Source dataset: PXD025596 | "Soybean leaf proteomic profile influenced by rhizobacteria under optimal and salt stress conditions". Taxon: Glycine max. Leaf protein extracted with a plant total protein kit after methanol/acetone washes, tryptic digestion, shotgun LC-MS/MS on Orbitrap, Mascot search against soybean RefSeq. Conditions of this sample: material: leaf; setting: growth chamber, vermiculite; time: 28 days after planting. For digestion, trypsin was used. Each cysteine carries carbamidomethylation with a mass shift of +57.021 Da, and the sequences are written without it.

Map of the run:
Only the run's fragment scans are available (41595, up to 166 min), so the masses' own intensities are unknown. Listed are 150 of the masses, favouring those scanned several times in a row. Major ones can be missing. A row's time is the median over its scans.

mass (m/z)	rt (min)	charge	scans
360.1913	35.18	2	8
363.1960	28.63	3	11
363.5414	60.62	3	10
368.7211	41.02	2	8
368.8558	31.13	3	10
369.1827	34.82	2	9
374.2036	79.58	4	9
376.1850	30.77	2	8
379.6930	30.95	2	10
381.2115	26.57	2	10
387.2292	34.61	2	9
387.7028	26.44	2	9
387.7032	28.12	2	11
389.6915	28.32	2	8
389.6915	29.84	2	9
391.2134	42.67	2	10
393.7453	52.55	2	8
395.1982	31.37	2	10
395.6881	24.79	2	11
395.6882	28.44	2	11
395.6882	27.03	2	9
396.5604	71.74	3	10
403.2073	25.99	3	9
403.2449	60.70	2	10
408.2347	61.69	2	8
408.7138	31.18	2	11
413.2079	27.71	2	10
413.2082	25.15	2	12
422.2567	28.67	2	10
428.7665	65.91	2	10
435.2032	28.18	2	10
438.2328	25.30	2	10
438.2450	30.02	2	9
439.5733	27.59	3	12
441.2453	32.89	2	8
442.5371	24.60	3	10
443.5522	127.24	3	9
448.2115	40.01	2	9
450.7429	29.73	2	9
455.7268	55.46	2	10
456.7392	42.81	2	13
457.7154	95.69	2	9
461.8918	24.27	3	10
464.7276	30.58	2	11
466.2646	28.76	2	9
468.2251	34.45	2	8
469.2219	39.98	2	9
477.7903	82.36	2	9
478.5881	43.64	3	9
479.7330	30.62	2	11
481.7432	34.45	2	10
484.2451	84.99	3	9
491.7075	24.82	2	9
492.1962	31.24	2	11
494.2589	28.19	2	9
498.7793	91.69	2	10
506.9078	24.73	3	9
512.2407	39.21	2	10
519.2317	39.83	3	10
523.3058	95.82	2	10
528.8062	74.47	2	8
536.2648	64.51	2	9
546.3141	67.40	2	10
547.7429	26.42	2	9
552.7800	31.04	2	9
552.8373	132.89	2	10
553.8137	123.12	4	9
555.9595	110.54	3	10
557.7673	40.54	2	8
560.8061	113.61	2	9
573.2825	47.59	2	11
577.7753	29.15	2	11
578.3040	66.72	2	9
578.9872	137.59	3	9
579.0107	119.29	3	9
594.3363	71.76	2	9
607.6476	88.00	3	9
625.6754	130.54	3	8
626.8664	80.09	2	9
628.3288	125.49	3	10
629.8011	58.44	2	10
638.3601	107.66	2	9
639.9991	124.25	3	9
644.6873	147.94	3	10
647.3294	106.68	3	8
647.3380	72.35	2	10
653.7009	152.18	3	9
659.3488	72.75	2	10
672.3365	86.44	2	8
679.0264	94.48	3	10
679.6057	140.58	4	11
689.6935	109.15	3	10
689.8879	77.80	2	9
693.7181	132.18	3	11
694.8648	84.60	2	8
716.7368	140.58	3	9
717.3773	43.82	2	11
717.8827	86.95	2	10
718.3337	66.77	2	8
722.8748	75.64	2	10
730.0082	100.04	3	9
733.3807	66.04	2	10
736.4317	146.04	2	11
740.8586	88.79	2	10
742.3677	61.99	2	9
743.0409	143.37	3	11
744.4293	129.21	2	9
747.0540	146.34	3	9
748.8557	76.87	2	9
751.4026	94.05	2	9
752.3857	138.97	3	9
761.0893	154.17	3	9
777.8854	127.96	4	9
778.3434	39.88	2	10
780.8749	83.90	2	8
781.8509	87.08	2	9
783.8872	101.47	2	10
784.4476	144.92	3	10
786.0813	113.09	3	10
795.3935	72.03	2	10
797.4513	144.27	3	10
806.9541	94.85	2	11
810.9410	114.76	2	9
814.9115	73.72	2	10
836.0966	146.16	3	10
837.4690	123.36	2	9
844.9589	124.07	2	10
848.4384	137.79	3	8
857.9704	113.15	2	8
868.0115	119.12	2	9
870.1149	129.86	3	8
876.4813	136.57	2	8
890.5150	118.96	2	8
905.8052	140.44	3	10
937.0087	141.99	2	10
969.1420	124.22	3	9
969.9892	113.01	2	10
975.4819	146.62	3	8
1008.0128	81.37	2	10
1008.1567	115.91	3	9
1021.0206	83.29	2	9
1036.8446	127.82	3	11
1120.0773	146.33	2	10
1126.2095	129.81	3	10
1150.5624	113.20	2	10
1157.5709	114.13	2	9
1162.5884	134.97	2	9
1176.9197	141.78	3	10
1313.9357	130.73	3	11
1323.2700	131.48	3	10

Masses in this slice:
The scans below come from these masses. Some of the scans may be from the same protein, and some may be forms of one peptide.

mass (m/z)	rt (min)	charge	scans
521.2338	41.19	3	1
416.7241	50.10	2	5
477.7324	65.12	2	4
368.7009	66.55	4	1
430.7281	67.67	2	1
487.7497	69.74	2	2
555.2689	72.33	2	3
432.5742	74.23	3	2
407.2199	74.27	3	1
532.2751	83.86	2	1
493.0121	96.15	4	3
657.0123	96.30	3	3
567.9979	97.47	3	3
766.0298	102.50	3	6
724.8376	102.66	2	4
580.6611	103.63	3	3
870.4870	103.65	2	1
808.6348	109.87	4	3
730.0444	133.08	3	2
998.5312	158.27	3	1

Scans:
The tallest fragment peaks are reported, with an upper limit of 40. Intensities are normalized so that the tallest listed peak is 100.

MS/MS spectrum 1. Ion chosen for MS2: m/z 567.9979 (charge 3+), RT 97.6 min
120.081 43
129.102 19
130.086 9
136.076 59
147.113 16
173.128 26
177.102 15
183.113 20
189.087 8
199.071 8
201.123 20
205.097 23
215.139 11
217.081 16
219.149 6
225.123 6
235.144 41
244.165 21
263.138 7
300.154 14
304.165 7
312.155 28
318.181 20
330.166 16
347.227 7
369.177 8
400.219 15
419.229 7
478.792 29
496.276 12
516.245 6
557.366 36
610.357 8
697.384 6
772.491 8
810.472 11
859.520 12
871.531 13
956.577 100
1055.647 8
Interpreted peaks:
mz,ion
147.113,y1
347.227,y3
557.366,y5
772.491,y7
859.520,y8
956.577,y9
478.792,y9++
1055.647,y10
201.123,b2
330.166,b3
129.102,y1-H2O
130.086,y1-NH3
183.113,b2-H2O
312.155,b3-H2O
173.128,a2
177.102,int. GF-CO
189.087,int. SE-CO
199.071,int. SE-H2O
205.097,int. GF
217.081,int. SE
300.154,int. ELG
304.165,int. GFV
318.181,int. LGF
400.219,int. PSSK
610.357,int. PSSKPI
120.081,immonium F
Peptide call: LSELGFVPSSKPISIK
Confidence in the match: 99%
Alternative assignments: none found

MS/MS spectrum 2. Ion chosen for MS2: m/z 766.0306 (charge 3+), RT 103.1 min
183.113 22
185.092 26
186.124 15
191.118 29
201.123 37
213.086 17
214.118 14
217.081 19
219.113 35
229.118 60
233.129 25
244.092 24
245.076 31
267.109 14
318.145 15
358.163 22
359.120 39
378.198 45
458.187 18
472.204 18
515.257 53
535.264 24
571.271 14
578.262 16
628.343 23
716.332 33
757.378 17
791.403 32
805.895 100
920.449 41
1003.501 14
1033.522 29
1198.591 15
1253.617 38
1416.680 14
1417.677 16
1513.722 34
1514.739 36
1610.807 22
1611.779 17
Interpreted peaks:
mz,ion
378.198,y4
515.257,y5
628.343,y6
791.403,y7
920.449,y8
1033.522,y9
1253.617,y11
1416.680,y12
1513.722,y13
757.378,y13++
805.895,y14++
229.118,b2
358.163,b3
472.204,b4
571.271,b5
201.123,a2
185.092,int. DP-CO
186.124,int. NV-CO
213.086,int. DP
214.118,int. NV
217.081,int. DE-CO
244.092,int. EN
245.076,int. DE
318.145,int. PYG
359.120,int. DEN
458.187,int. DENV
578.262,int. PPYGY
1417.677,y12 13C
Peptide call: IDENVDPPYGYIEYLHSGSK
Confidence in the match: 99%
Alternative assignments: none found

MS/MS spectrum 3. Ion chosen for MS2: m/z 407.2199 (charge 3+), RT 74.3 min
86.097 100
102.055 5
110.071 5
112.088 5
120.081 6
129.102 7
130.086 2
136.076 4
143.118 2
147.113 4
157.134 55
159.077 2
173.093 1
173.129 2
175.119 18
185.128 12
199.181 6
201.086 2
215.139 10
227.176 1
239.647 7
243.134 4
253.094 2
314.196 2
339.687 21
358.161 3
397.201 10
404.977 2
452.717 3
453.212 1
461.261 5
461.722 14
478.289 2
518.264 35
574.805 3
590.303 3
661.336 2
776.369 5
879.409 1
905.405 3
Interpreted peaks:
mz,ion
175.119,y1
478.289,y3
239.647,y3++
339.687,y5++
397.201,y6++
461.722,y7++
518.264,y8++
574.805,y9++
185.128,b2
314.196,y2-NH3
461.261,y3-NH3
590.303,y4-NH3
661.336,y5-NH3
776.369,y6-NH3
905.405,y7-NH3
452.717,y7-H2O++
453.212,y7-NH3++
157.134,a2
173.093,int. AE-CO
199.181,int. LL-CO
201.086,int. AE
215.139,int. LE-CO
227.176,int. LL
243.134,int. LE
358.161,int. LED
86.097,immonium L/I
102.055,immonium E
112.088,immonium R-NH3
120.081,immonium F
Peptide call: ALLEDAEFRR
Confidence in the match: 99%
Alternative assignments: none found

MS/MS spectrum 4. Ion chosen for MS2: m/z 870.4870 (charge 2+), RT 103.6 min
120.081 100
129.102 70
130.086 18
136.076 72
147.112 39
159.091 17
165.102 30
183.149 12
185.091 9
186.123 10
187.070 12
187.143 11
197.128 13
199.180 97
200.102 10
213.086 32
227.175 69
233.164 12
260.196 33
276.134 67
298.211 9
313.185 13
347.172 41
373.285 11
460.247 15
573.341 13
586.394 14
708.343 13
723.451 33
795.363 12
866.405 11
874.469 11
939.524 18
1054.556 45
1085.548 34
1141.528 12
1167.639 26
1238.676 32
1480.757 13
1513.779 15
Interpreted peaks:
mz,ion
147.112,y1
260.196,y2
373.285,y3
586.394,y6
723.451,y7
939.524,y9
1054.556,y10
1167.639,y11
1238.676,y12
1513.779,y14
227.175,b2
573.341,b5
1480.757,b14
129.102,y1-H2O
130.086,y1-NH3
199.180,a2
200.102,int. QA
276.134,int. FQ
313.185,int. QAI
347.172,int. FQA
120.081,immonium F
Peptide call: LIFQAIDTDHGGVIIK
Confidence in the match: 99%
Alternative assignments: none found

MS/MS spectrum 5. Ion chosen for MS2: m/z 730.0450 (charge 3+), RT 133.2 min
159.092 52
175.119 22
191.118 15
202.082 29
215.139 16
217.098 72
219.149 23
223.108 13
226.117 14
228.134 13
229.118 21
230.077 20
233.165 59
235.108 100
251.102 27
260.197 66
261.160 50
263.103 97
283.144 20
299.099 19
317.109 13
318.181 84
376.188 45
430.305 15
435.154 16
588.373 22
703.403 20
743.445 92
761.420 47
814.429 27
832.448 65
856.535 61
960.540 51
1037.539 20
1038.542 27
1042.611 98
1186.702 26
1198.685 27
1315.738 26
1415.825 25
Interpreted peaks:
mz,ion
260.197,y2
430.305,y4
588.373,y6
703.403,y7
832.448,y8
960.540,y9
1186.702,y11
1315.738,y12
263.103,b2
814.429,y8-H2O
235.108,a2
299.099,int. DNS-H2O
317.109,int. DNS
376.188,int. FVE
Peptide call: FDNSYFVELLKEDSAGLLK
Confidence in the match: 99%
Alternative assignments: none found

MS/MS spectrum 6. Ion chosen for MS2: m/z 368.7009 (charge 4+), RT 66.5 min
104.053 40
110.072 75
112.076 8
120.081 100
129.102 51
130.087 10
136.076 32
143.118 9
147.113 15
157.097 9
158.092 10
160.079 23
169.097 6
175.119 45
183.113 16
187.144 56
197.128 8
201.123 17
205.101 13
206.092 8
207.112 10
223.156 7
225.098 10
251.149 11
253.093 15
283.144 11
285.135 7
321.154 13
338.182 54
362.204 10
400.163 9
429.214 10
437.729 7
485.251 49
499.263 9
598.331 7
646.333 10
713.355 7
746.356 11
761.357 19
Interpreted peaks:
mz,ion
175.119,y1
338.182,y2
485.251,y3
598.331,y4
713.355,y5
437.729,b8++
158.092,y1-NH3
321.154,y2-NH3
169.097,b2-NH3
429.214,b8-NH3++
129.102,int. GV-CO
157.097,int. GV
223.156,int. HL-CO
225.098,int. SH
251.149,int. HL
253.093,int. HD
110.072,immonium H
120.081,immonium F
136.076,immonium Y
Peptide call: KGVSHLHDIFYR
Confidence in the match: 90%
Alternative assignments: none found
Probably co-isolated: MTLDFHTNK/3 at m/z 369.52, with y1 147.113, y3 362.204, y4 499.263, y5 646.333, y6 761.357

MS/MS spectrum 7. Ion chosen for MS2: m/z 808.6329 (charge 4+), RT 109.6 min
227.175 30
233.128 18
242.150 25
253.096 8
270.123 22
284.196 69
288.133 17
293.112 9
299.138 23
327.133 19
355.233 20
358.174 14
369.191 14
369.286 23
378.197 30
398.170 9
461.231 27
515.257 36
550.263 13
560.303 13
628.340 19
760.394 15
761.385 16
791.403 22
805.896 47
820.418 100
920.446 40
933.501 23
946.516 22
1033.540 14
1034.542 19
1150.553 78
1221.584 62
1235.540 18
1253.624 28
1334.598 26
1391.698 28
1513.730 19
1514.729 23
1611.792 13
Relative to scan 2, this peptide measures about 935.43 Da heavier. The peaks in common include scan 2's y5, y6, y7, y8, y9, y11, y13 and y14++.
Interpreted peaks:
mz,ion
378.197,y4
515.257,y5
628.340,y6
791.403,y7
920.446,y8
1033.540,y9
1253.624,y11
1513.730,y13
805.896,y14++
288.133,b2
270.123,b2-H2O
369.191,b3-H2O
358.174,int. PPY
1514.729,y13 13C
Peptide call: WTVEYEKIDENVDPPYGYIEYLHSGSK
Confidence in the match: 90%
Alternative assignments: none found

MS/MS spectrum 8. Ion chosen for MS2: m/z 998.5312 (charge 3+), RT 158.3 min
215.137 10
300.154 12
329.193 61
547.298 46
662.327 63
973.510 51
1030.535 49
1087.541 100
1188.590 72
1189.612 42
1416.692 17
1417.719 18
Interpreted peaks:
mz,ion
329.193,y3
547.298,y5
662.327,y6
973.510,y9
1030.535,y10
1087.541,y11
1188.590,y12
1416.692,y14
215.137,b2
300.154,int. ADL
Peptide call: ITYADLYQLAGVVAVEVTGGPTIDFAPGR
Confidence in the match: 90%
Alternative assignments: none found

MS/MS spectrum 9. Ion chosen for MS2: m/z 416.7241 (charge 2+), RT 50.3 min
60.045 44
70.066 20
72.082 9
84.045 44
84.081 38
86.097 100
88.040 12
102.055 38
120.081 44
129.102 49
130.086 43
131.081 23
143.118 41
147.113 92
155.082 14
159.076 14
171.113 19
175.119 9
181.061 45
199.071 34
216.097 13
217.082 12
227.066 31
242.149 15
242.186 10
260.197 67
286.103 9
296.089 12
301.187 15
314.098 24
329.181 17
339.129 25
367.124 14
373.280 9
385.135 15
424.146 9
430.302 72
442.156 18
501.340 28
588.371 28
Compared with scan 5, the neutral mass is about 1355.68 Da lighter. Recurring here: scan 5's y2, y4 and y6.
Interpreted peaks:
mz,ion
147.113,y1
260.197,y2
373.280,y3
430.302,y4
501.340,y5
588.371,y6
129.102,y1-H2O
130.086,y1-NH3
242.186,y2-H2O
227.066,b2-H2O
314.098,b3-H2O
385.135,b4-H2O
442.156,b5-H2O
102.055,a1
217.082,a2
131.081,int. SA-CO
143.118,int. GL-CO
159.076,int. SA
171.113,int. GL
216.097,int. SAG
242.149,int. AGL
329.181,int. SAGL
60.045,immonium S
84.045,immonium E-H2O
84.081,immonium K-NH3
86.097,immonium L/I
88.040,immonium D
Peptide call: EDSAGLLK
Confidence in the match: 99%
Alternative assignments: none found

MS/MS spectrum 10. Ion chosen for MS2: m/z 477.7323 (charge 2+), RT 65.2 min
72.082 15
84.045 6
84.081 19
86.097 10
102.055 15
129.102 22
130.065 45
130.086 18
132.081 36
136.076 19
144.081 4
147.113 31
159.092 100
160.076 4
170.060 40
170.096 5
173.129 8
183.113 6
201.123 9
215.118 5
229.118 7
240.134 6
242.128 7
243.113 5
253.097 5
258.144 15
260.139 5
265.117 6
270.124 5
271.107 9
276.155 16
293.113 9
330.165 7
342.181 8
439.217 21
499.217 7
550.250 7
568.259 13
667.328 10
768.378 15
Interpreted peaks:
mz,ion
147.113,y1
276.155,y2
439.217,y3
568.259,y4
667.328,y5
768.378,y6
129.102,y1-H2O
130.086,y1-NH3
258.144,y2-H2O
550.250,y4-H2O
270.124,b2-H2O
260.139,a2
173.129,int. TV-CO
183.113,int. TV-H2O
201.123,int. TV
229.118,int. VE
265.117,int. EY-CO
293.113,int. EY
330.165,int. TVE
72.082,immonium V
84.045,immonium E-H2O
84.081,immonium K-NH3
102.055,immonium E
136.076,immonium Y
159.092,immonium W
Peptide call: WTVEYEK
Confidence in the match: 99%
Alternative assignments: none found

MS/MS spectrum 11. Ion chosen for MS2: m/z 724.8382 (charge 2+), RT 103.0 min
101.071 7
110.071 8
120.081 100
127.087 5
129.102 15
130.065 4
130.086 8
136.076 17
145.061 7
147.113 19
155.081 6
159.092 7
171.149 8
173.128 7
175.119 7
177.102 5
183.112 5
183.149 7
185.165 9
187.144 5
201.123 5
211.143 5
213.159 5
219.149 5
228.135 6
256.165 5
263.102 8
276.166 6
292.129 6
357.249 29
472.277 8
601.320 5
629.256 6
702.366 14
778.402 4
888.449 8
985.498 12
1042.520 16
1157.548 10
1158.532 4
Interpreted peaks:
mz,ion
147.113,y1
357.249,y3
472.277,y4
601.320,y5
702.366,y6
888.449,y7
985.498,y8
1042.520,y9
1157.548,y10
145.061,b2
292.129,b3
129.102,y1-H2O
130.086,y1-NH3
127.087,int. GP-CO
155.081,int. GP
183.149,int. PL-CO
211.143,int. PL
263.102,int. FD
629.256,int. PWTED
120.081,immonium F
159.092,immonium W
Peptide call: SGFDGPWTEDPLK
Confidence in the match: 99%
Alternative assignments: none found

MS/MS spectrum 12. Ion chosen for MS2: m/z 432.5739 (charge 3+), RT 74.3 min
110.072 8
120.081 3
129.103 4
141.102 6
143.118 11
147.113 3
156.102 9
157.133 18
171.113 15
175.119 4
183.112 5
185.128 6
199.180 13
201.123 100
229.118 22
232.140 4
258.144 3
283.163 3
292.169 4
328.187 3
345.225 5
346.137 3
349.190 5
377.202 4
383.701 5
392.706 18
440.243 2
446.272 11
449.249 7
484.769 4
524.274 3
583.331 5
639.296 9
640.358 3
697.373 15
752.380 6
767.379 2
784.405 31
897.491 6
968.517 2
Interpreted peaks:
mz,ion
175.119,y1
232.140,y2
345.225,y3
446.272,y4
583.331,y5
292.169,y5++
640.358,y6
697.373,y7
349.190,y7++
784.405,y8
392.706,y8++
897.491,y9
449.249,y9++
484.769,y10++
229.118,b2
328.187,b3
283.163,y5-H2O++
767.379,y8-NH3
383.701,y8-H2O++
440.243,y9-H2O++
201.123,a2
143.118,int. VA-CO
157.133,int. AL-CO
171.113,int. VA
185.128,int. AL
258.144,int. LSG
110.072,immonium H
Peptide call: DIVALSGGHTLGR
Confidence in the match: 99%
Alternative assignments: none found
Probably co-isolated: LLDFTEK/2 at m/z 433.24, with y1 147.113, y3 377.202, y4 524.274, y5 639.296, y6 752.380

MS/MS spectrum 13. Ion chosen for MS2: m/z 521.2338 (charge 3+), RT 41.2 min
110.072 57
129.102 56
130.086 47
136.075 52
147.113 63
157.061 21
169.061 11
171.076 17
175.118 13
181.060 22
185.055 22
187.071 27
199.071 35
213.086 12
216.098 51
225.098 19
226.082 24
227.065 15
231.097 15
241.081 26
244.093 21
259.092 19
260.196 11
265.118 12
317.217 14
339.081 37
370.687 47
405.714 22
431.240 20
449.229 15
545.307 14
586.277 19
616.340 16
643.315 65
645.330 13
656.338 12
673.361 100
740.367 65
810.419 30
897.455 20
Interpreted peaks:
mz,ion
147.113,y1
260.196,y2
317.217,y3
545.307,y5
616.340,y6
673.361,y7
810.419,y8
405.714,y8++
897.455,y9
449.229,y9++
244.093,b2
129.102,y1-H2O
130.086,y1-NH3
656.338,y7-NH3
586.277,y11-H2O++
226.082,b2-H2O
227.065,b2-NH3
216.098,a2
225.098,int. SH
231.097,int. EE-CO
241.081,int. EE-H2O
259.092,int. EE
110.072,immonium H
136.075,immonium Y
Peptide call: NEEEYSHGANNGLK
Confidence in the match: 99%
Alternative assignments: none found

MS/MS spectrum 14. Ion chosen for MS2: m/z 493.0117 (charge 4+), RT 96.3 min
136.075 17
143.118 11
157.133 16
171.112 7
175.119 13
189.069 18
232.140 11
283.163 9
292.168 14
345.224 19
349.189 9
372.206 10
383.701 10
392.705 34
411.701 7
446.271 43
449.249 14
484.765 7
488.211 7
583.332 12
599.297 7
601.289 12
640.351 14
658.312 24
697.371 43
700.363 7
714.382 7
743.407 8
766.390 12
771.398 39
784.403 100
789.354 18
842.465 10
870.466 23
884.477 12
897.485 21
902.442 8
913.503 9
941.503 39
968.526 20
Against scan 12, this peptide measures about 673.32 Da heavier. The peaks in common include that scan's y6, y7, y7++, y8, y8++, y9, y9++ and y10++. Shifted by that mass: that scan's b2 to 902.442 (b8 here).
Interpreted peaks:
mz,ion
175.119,y1
232.140,y2
345.224,y3
446.271,y4
583.332,y5
292.168,y5++
640.351,y6
697.371,y7
349.189,y7++
784.403,y8
392.705,y8++
897.485,y9
449.249,y9++
968.526,y10
484.765,y10++
189.069,b2
789.354,b7
902.442,b8
283.163,y5-H2O++
766.390,y8-H2O
383.701,y8-H2O++
143.118,int. GL-CO
171.112,int. GL
488.211,int. TDRD
Peptide call: MGLTDRDIVALSGGHTLGR
Confidence in the match: 99%
Alternative assignments: none found

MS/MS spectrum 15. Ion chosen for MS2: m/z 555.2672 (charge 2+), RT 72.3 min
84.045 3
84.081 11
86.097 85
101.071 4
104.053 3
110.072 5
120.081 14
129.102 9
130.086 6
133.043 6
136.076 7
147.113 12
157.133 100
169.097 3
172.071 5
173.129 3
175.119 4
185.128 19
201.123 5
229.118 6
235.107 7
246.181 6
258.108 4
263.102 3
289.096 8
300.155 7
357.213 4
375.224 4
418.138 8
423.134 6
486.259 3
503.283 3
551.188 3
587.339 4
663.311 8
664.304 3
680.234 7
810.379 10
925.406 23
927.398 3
Interpreted peaks:
mz,ion
147.113,y1
246.181,y2
375.224,y3
503.283,y4
663.311,y5
810.379,y6
925.406,y7
185.128,b2
300.155,b3
129.102,y1-H2O
130.086,y1-NH3
357.213,y3-H2O
486.259,y4-NH3
157.133,a2
201.123,int. ID-CO
229.118,int. ID
235.107,int. DF-CO
258.108,int. QE
263.102,int. DF
289.096,int. CQ
418.138,int. CQE
423.134,int. DFC
551.188,int. DFCQ
84.045,immonium E-H2O
84.081,immonium K-NH3
86.097,immonium L/I
101.071,immonium Q
120.081,immonium F
133.043,immonium C(cam)
Peptide call: AIDFCQEVK
Confidence in the match: 99%
Alternative assignments: none found

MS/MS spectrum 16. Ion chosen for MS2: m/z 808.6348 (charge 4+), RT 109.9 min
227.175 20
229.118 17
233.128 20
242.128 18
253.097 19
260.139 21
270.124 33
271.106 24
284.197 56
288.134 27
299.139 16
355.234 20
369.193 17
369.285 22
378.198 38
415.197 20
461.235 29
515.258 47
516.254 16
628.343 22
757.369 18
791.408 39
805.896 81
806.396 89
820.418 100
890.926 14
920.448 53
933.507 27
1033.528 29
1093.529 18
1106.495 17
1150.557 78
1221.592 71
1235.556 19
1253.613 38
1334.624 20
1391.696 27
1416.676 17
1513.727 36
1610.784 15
Same precursor as scan 7 and at about the same time. Shared peaks include that scan's y5, y6, y7, y8, y9, y11, y13 and y14++.
Interpreted peaks:
mz,ion
378.198,y4
515.258,y5
628.343,y6
791.408,y7
920.448,y8
1033.528,y9
1253.613,y11
1416.676,y12
1513.727,y13
757.369,y13++
1610.784,y14
805.896,y14++
288.134,b2
270.124,b2-H2O
369.193,b3-H2O
260.139,a2
229.118,int. VE
415.197,int. PPYG
806.396,y14++ 13C
Peptide call: WTVEYEKIDENVDPPYGYIEYLHSGSK
Confidence in the match: 90%
Alternative assignments: none found

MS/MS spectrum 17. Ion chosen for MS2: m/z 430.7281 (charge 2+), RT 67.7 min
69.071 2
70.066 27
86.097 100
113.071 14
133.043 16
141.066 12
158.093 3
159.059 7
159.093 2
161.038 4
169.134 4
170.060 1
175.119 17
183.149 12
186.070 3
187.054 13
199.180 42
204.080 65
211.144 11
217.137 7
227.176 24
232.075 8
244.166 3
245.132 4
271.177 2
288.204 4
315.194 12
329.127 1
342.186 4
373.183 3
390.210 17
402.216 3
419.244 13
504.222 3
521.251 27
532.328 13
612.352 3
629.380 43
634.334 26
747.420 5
Interpreted peaks:
mz,ion
175.119,y1
288.204,y2
419.244,y3
532.328,y4
629.380,y5
315.194,y5++
232.075,b2
329.127,b3
158.093,y1-NH3
271.177,y2-NH3
402.216,y3-NH3
612.352,y5-NH3
133.043,a1
204.080,a2
183.149,int. PL-CO
211.144,int. PL
217.137,int. LM-CO
245.132,int. LM
342.186,int. PLM
70.066,immonium P
86.097,immonium L/I
Peptide call: CAPLMLR
Confidence in the match: 99%
Alternative assignments: none found
Probably co-isolated: ILIMGGTR/2 at m/z 430.75, with b2 227.176, y4 390.210, y5 521.251, y6 634.334, y7 747.420

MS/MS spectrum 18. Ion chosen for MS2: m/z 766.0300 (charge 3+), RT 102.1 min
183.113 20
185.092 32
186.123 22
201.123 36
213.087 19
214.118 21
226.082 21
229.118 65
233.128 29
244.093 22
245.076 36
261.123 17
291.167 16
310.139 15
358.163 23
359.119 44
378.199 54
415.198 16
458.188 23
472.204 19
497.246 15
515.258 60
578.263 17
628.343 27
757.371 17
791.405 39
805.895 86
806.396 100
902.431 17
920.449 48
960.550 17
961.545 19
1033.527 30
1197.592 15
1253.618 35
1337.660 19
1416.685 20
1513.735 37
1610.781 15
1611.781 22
The same precursor as scan 2. The peaks in common include that scan's y7, y8, y9, y11, y12, y13, y13++ and y14++.
Interpreted peaks:
mz,ion
291.167,y3
378.199,y4
515.258,y5
628.343,y6
791.405,y7
920.449,y8
1033.527,y9
1253.618,y11
1416.685,y12
1513.735,y13
757.371,y13++
1610.781,y14
805.895,y14++
229.118,b2
358.163,b3
472.204,b4
497.246,y5-H2O
902.431,y8-H2O
201.123,a2
185.092,int. DP-CO
186.123,int. NV-CO
213.087,int. DP
214.118,int. NV
226.082,int. EN-H2O
233.128,int. PY-CO
244.093,int. EN
245.076,int. DE
261.123,int. PY
310.139,int. DPP
359.119,int. DEN
415.198,int. PPYG
458.188,int. DENV
578.263,int. PPYGY
806.396,y14++ 13C
1611.781,y14 13C
Peptide call: IDENVDPPYGYIEYLHSGSK
Confidence in the match: 99%
Alternative assignments: none found

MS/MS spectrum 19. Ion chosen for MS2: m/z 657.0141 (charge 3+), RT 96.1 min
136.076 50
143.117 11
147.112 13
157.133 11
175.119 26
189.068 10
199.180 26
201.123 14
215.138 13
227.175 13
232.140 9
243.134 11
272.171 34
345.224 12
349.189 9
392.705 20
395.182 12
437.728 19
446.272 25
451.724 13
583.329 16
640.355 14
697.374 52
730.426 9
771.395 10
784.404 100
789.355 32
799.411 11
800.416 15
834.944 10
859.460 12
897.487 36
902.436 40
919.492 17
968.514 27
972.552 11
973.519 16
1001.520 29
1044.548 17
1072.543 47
Same neutral mass as scan 14, at another charge and at about the same time. The peaks in common include that scan's y5, y6, y7, y7++, y8, y8++, y9 and y10.
Interpreted peaks:
mz,ion
175.119,y1
232.140,y2
345.224,y3
446.272,y4
583.329,y5
640.355,y6
697.374,y7
349.189,y7++
784.404,y8
392.705,y8++
897.487,y9
968.514,y10
919.492,y18++
189.068,b2
789.355,b7
395.182,b7++
902.436,b8
451.724,b8++
1072.543,b10
1044.548,a10
201.123,int. LS
215.138,int. LT
Peptide call: MGLTDRDIVALSGGHTLGR
Confidence in the match: 99%
Alternative assignments: none found

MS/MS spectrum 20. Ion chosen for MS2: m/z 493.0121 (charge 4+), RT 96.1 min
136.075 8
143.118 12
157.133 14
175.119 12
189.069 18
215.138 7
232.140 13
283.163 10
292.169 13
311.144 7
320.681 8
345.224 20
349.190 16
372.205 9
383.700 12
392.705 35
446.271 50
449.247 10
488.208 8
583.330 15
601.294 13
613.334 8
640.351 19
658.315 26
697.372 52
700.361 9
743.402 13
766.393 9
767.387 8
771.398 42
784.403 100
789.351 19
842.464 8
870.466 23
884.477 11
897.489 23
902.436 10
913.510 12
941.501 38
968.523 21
The same neutral mass as scan 19, at another charge and at about the same time. The peaks in common include scan 19's y5, y6, y7, y7++, y8, y8++, y9 and y10.
Interpreted peaks:
mz,ion
175.119,y1
232.140,y2
345.224,y3
446.271,y4
583.330,y5
292.169,y5++
640.351,y6
320.681,y6++
697.372,y7
349.190,y7++
784.403,y8
392.705,y8++
897.489,y9
449.247,y9++
968.523,y10
613.334,y18+++
189.069,b2
789.351,b7
902.436,b8
283.163,y5-H2O++
766.393,y8-H2O
383.700,y8-H2O++
215.138,int. LT
488.208,int. TDRD
Peptide call: MGLTDRDIVALSGGHTLGR
Confidence in the match: 99%
Alternative assignments: none found

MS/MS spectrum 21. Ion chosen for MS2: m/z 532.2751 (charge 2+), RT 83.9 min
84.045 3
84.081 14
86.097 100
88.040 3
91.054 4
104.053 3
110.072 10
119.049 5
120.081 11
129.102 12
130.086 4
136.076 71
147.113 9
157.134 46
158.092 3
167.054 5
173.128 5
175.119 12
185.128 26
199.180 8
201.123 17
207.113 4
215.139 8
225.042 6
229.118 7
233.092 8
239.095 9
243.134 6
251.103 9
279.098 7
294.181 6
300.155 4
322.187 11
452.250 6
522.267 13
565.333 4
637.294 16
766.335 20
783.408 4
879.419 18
Against scan 3, the neutral mass is about 156.10 Da lighter. Recurring here: scan 3's b2 and y1. Moved by the same mass: that scan's y3 to 322.187 (y2 here).
Interpreted peaks:
mz,ion
175.119,y1
322.187,y2
522.267,y4
637.294,y5
766.335,y6
879.419,y7
185.128,b2
158.092,y1-NH3
157.134,a2
215.139,int. LE-CO
243.134,int. LE
84.045,immonium E-H2O
86.097,immonium L/I
88.040,immonium D
120.081,immonium F
Peptide call: ALLEDAEFR
Confidence in the match: 99%
Alternative assignments: none found

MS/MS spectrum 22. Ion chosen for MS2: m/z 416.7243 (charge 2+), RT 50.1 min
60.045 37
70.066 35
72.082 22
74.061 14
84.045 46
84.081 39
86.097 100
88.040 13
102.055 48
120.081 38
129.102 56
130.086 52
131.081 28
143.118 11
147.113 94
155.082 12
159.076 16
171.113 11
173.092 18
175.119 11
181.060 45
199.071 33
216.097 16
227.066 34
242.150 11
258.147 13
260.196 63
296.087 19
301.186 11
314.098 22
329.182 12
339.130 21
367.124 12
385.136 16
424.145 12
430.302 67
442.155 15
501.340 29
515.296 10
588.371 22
The same precursor as scan 9 and at about the same time. The peaks in common include that scan's y1, y2, y4, y5 and y6.
Interpreted peaks:
mz,ion
147.113,y1
260.196,y2
430.302,y4
501.340,y5
588.371,y6
129.102,y1-H2O
130.086,y1-NH3
227.066,b2-H2O
314.098,b3-H2O
385.136,b4-H2O
442.155,b5-H2O
102.055,a1
131.081,int. SA-CO
143.118,int. GL-CO
159.076,int. SA
171.113,int. GL
216.097,int. SAG
242.150,int. AGL
329.182,int. SAGL
60.045,immonium S
84.045,immonium E-H2O
84.081,immonium K-NH3
86.097,immonium L/I
88.040,immonium D
Peptide call: EDSAGLLK
Confidence in the match: 99%
Alternative assignments: none found

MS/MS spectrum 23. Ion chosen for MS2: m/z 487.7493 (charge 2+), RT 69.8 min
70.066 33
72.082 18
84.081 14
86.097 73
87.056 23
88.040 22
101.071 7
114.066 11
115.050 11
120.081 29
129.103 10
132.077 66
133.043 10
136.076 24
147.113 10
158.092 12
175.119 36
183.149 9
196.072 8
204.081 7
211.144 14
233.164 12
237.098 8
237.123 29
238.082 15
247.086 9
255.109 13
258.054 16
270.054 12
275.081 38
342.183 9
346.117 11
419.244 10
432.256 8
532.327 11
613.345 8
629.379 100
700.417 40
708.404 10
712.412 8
Relative to scan 17, the neutral mass is about 114.04 Da heavier. Recurring here: scan 17's y1, y3, y4 and y5. Moved by the same mass: scan 17's b2 to 346.117 (b3 here).
Interpreted peaks:
mz,ion
175.119,y1
419.244,y3
532.327,y4
629.379,y5
700.417,y6
275.081,b2
346.117,b3
158.092,y1-NH3
258.054,b2-NH3
87.056,a1
247.086,a2
183.149,int. PL-CO
211.144,int. PL
342.183,int. PLM
70.066,immonium P
86.097,immonium L/I
133.043,immonium C(cam)
Peptide call: NCAPLMLR
Confidence in the match: 99%
Alternative assignments: none found

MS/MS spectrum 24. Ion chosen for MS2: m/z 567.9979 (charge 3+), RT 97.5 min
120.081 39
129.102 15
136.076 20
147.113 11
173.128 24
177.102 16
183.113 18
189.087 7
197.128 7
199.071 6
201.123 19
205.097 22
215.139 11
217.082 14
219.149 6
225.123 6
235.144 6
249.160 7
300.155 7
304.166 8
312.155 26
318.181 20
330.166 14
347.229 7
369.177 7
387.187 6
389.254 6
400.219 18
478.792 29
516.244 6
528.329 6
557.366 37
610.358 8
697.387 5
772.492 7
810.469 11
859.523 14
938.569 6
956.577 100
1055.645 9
The same precursor as scan 1 and at about the same time. The peaks in common include that scan's y1, y3, y5, y7, y8, y9, y9++ and y10.
Interpreted peaks:
mz,ion
147.113,y1
347.229,y3
557.366,y5
772.492,y7
859.523,y8
956.577,y9
478.792,y9++
1055.645,y10
528.329,y10++
201.123,b2
330.166,b3
129.102,y1-H2O
938.569,y9-H2O
183.113,b2-H2O
312.155,b3-H2O
173.128,a2
177.102,int. GF-CO
189.087,int. SE-CO
197.128,int. VP
199.071,int. SE-H2O
205.097,int. GF
217.082,int. SE
300.155,int. ELG
304.166,int. GFV
318.181,int. LGF
387.187,int. SELG
400.219,int. PSSK
610.358,int. PSSKPI
120.081,immonium F
Peptide call: LSELGFVPSSKPISIK
Confidence in the match: 99%
Alternative assignments: none found

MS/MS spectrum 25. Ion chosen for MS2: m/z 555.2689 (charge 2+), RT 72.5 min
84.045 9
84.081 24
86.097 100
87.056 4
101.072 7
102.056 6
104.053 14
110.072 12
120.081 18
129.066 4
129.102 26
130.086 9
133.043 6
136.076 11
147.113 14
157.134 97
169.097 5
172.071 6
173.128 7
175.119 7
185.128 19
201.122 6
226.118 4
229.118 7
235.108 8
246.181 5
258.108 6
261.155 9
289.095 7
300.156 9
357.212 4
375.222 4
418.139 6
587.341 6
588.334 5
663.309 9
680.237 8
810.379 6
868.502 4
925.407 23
The same precursor as scan 15 and at about the same time. Recurring here: scan 15's b2, b3, y1, y2, y3, y5, y6 and y7.
Interpreted peaks:
mz,ion
147.113,y1
246.181,y2
375.222,y3
663.309,y5
810.379,y6
925.407,y7
185.128,b2
300.156,b3
129.102,y1-H2O
130.086,y1-NH3
357.212,y3-H2O
157.134,a2
201.122,int. ID-CO
229.118,int. ID
258.108,int. QE
289.095,int. CQ
418.139,int. CQE
84.045,immonium E-H2O
84.081,immonium K-NH3
86.097,immonium L/I
101.072,immonium Q
102.056,immonium E
120.081,immonium F
133.043,immonium C(cam)
Peptide call: AIDFCQEVK
Confidence in the match: 99%
Alternative assignments: none found

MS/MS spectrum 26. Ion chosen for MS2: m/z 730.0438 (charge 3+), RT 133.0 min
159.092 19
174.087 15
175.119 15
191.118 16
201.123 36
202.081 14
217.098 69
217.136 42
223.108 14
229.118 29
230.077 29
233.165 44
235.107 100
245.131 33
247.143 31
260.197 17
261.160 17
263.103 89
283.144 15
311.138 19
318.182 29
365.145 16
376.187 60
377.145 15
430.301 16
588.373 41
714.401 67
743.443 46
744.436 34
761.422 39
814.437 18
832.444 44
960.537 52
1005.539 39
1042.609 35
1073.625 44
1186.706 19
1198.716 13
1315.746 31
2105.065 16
The same precursor as scan 5 and at about the same time. The peaks in common include that scan's b2, y2, y4, y6, y8, y9, y11 and y12.
Interpreted peaks:
mz,ion
260.197,y2
430.301,y4
588.373,y6
832.444,y8
960.537,y9
1073.625,y10
1186.706,y11
1315.746,y12
263.103,b2
377.145,b3
814.437,y8-H2O
235.107,a2
365.145,int. NSY
376.187,int. FVE
Peptide call: FDNSYFVELLKEDSAGLLK
Confidence in the match: 99%
Alternative assignments: none found

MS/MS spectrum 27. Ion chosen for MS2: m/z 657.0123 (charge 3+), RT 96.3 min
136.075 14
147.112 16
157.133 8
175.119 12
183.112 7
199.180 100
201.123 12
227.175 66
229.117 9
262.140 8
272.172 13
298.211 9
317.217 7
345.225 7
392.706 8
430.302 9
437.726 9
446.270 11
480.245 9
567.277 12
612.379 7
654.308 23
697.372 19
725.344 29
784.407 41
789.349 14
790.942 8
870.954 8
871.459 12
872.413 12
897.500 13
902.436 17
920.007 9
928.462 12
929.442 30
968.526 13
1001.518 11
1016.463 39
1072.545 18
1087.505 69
The same neutral mass as scan 14, at another charge and at about the same time. Recurring here: scan 14's y1, y3, y4, y7, y8, y8++, y9 and y10.
Interpreted peaks:
mz,ion
175.119,y1
345.225,y3
446.270,y4
697.372,y7
784.407,y8
392.706,y8++
897.500,y9
968.526,y10
789.349,b7
902.436,b8
1001.518,b9
1072.545,b10
Peptide call: MGLTDRDIVALSGGHTLGR
Confidence in the match: 99%
Alternative assignments: none found

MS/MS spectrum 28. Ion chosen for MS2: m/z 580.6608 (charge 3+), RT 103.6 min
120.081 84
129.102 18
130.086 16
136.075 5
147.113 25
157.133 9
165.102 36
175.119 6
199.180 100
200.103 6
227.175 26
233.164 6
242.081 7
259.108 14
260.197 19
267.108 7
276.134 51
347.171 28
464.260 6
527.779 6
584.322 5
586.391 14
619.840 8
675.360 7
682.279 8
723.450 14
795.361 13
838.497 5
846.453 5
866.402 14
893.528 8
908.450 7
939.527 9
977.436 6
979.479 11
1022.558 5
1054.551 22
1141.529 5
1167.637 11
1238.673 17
The same neutral mass as scan 4, at another charge and at about the same time. Recurring here: that scan's y1, y2, y6, y7, y9, y10, y11 and y12.
Interpreted peaks:
mz,ion
147.113,y1
260.197,y2
586.391,y6
723.450,y7
939.527,y9
1054.551,y10
527.779,y10++
1167.637,y11
584.322,y11++
1238.673,y12
619.840,y12++
227.175,b2
129.102,y1-H2O
130.086,y1-NH3
675.360,y13-NH3++
199.180,a2
200.103,int. QA
276.134,int. FQ
347.171,int. FQA
120.081,immonium F
Peptide call: LIFQAIDTDHGGVIIK
Confidence in the match: 99%
Alternative assignments: none found

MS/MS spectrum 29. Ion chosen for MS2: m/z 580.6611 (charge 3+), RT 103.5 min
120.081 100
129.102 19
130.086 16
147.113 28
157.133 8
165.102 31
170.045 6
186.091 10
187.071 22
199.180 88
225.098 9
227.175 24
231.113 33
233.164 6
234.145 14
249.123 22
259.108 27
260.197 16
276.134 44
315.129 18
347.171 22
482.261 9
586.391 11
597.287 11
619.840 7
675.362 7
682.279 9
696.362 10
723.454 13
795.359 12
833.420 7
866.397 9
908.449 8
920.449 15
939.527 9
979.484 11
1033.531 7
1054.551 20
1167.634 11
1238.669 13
Same precursor as scan 28 and at about the same time. The peaks in common include scan 28's y2, y6, y7, y9, y10, y11, y12 and y12++.
Interpreted peaks:
mz,ion
147.113,y1
260.197,y2
586.391,y6
723.454,y7
939.527,y9
1054.551,y10
1167.634,y11
1238.669,y12
619.840,y12++
227.175,b2
129.102,y1-H2O
130.086,y1-NH3
675.362,y13-NH3++
199.180,a2
276.134,int. FQ
347.171,int. FQA
120.081,immonium F
Peptide call: LIFQAIDTDHGGVIIK
Confidence in the match: 99%
Alternative assignments: none found
Probably co-isolated: EFGEQLISHVDTFSK/3 at m/z 579.62, with y2 234.145, y4 482.261, y5 597.287, y7 833.420, y8 920.449, y9 1033.531

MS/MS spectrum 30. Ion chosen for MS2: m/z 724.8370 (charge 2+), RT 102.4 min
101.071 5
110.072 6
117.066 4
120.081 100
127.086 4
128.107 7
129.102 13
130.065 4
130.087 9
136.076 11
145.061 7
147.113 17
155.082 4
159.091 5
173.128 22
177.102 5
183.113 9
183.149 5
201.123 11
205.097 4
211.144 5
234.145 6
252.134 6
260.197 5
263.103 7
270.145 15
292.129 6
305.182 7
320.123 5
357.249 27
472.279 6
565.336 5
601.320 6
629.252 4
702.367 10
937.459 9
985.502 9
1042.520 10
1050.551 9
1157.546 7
Same precursor as scan 11. Shared peaks include scan 11's y1, y3, y4, y5, y6, y8, y9 and y10.
Interpreted peaks:
mz,ion
147.113,y1
260.197,y2
357.249,y3
472.279,y4
601.320,y5
702.367,y6
985.502,y8
1042.520,y9
1157.546,y10
145.061,b2
292.129,b3
129.102,y1-H2O
130.087,y1-NH3
117.066,a2
127.086,int. GP-CO
155.082,int. GP
177.102,int. GF-CO
183.149,int. PL-CO
205.097,int. GF
211.144,int. PL
263.103,int. FD
320.123,int. GFD
629.252,int. PWTED
120.081,immonium F
159.091,immonium W
Peptide call: SGFDGPWTEDPLK
Confidence in the match: 99%
Alternative assignments: none found

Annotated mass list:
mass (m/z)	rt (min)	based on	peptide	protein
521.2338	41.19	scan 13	NEEEYSHGANNGLK	L-ascorbate peroxidase (B0M196)
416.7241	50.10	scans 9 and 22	EDSAGLLK	L-ascorbate peroxidase (B0M196)
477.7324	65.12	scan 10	WTVEYEK	Bet v I/Major latex protein domain-containing protein (C6T1D7)
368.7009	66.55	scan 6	KGVSHLHDIFYR	L-ascorbate peroxidase (B0M196)
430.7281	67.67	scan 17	CAPLMLR	L-ascorbate peroxidase (B0M196)
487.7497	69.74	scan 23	NCAPLMLR	L-ascorbate peroxidase (B0M196)
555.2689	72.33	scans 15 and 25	AIDFCQEVK	a variant or close relative of L-ascorbate peroxidase (B0M196)
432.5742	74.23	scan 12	DIVALSGGHTLGR	L-ascorbate peroxidase (B0M196)
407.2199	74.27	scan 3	ALLEDAEFRR	L-ascorbate peroxidase (B0M196)
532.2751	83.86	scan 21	ALLEDAEFR	L-ascorbate peroxidase (B0M196)
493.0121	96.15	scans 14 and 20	MGLTDRDIVALSGGHTLGR	L-ascorbate peroxidase (B0M196)
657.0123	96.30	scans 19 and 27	MGLTDRDIVALSGGHTLGR	L-ascorbate peroxidase (B0M196)
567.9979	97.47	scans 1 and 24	LSELGFVPSSKPISIK	L-ascorbate peroxidase (B0M196)
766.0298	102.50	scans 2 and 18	IDENVDPPYGYIEYLHSGSK	Bet v I/Major latex protein domain-containing protein (C6T1D7)
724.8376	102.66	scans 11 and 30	SGFDGPWTEDPLK	L-ascorbate peroxidase (B0M196)
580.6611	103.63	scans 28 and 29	LIFQAIDTDHGGVIIK	Bet v I/Major latex protein domain-containing protein (C6T1D7)
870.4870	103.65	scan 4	LIFQAIDTDHGGVIIK	Bet v I/Major latex protein domain-containing protein (C6T1D7)
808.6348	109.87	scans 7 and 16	WTVEYEKIDENVDPPYGYIEYLHSGSK	Bet v I/Major latex protein domain-containing protein (C6T1D7)
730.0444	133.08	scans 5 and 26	FDNSYFVELLKEDSAGLLK	L-ascorbate peroxidase (B0M196)
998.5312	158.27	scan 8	ITYADLYQLAGVVAVEVTGGPTIDFAPGR	L-ascorbate peroxidase (B0M196)

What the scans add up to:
- Scans 1, 3, 5, 6, 8, 9, 11, 12, 13, 14, 15, 17, 19, 20, 21, 22, 23, 24, 25, 26, 27 and 30: 14 peptides of L-ascorbate peroxidase (LOC100170727, B0M196) or of its close relatives.
- Scans 2, 4, 7, 10, 16, 18, 28 and 29: 4 peptides of Bet v I/Major latex protein domain-containing protein (LOC100500325, C6T1D7). These scans cover residues 101-143 of its 152 residues.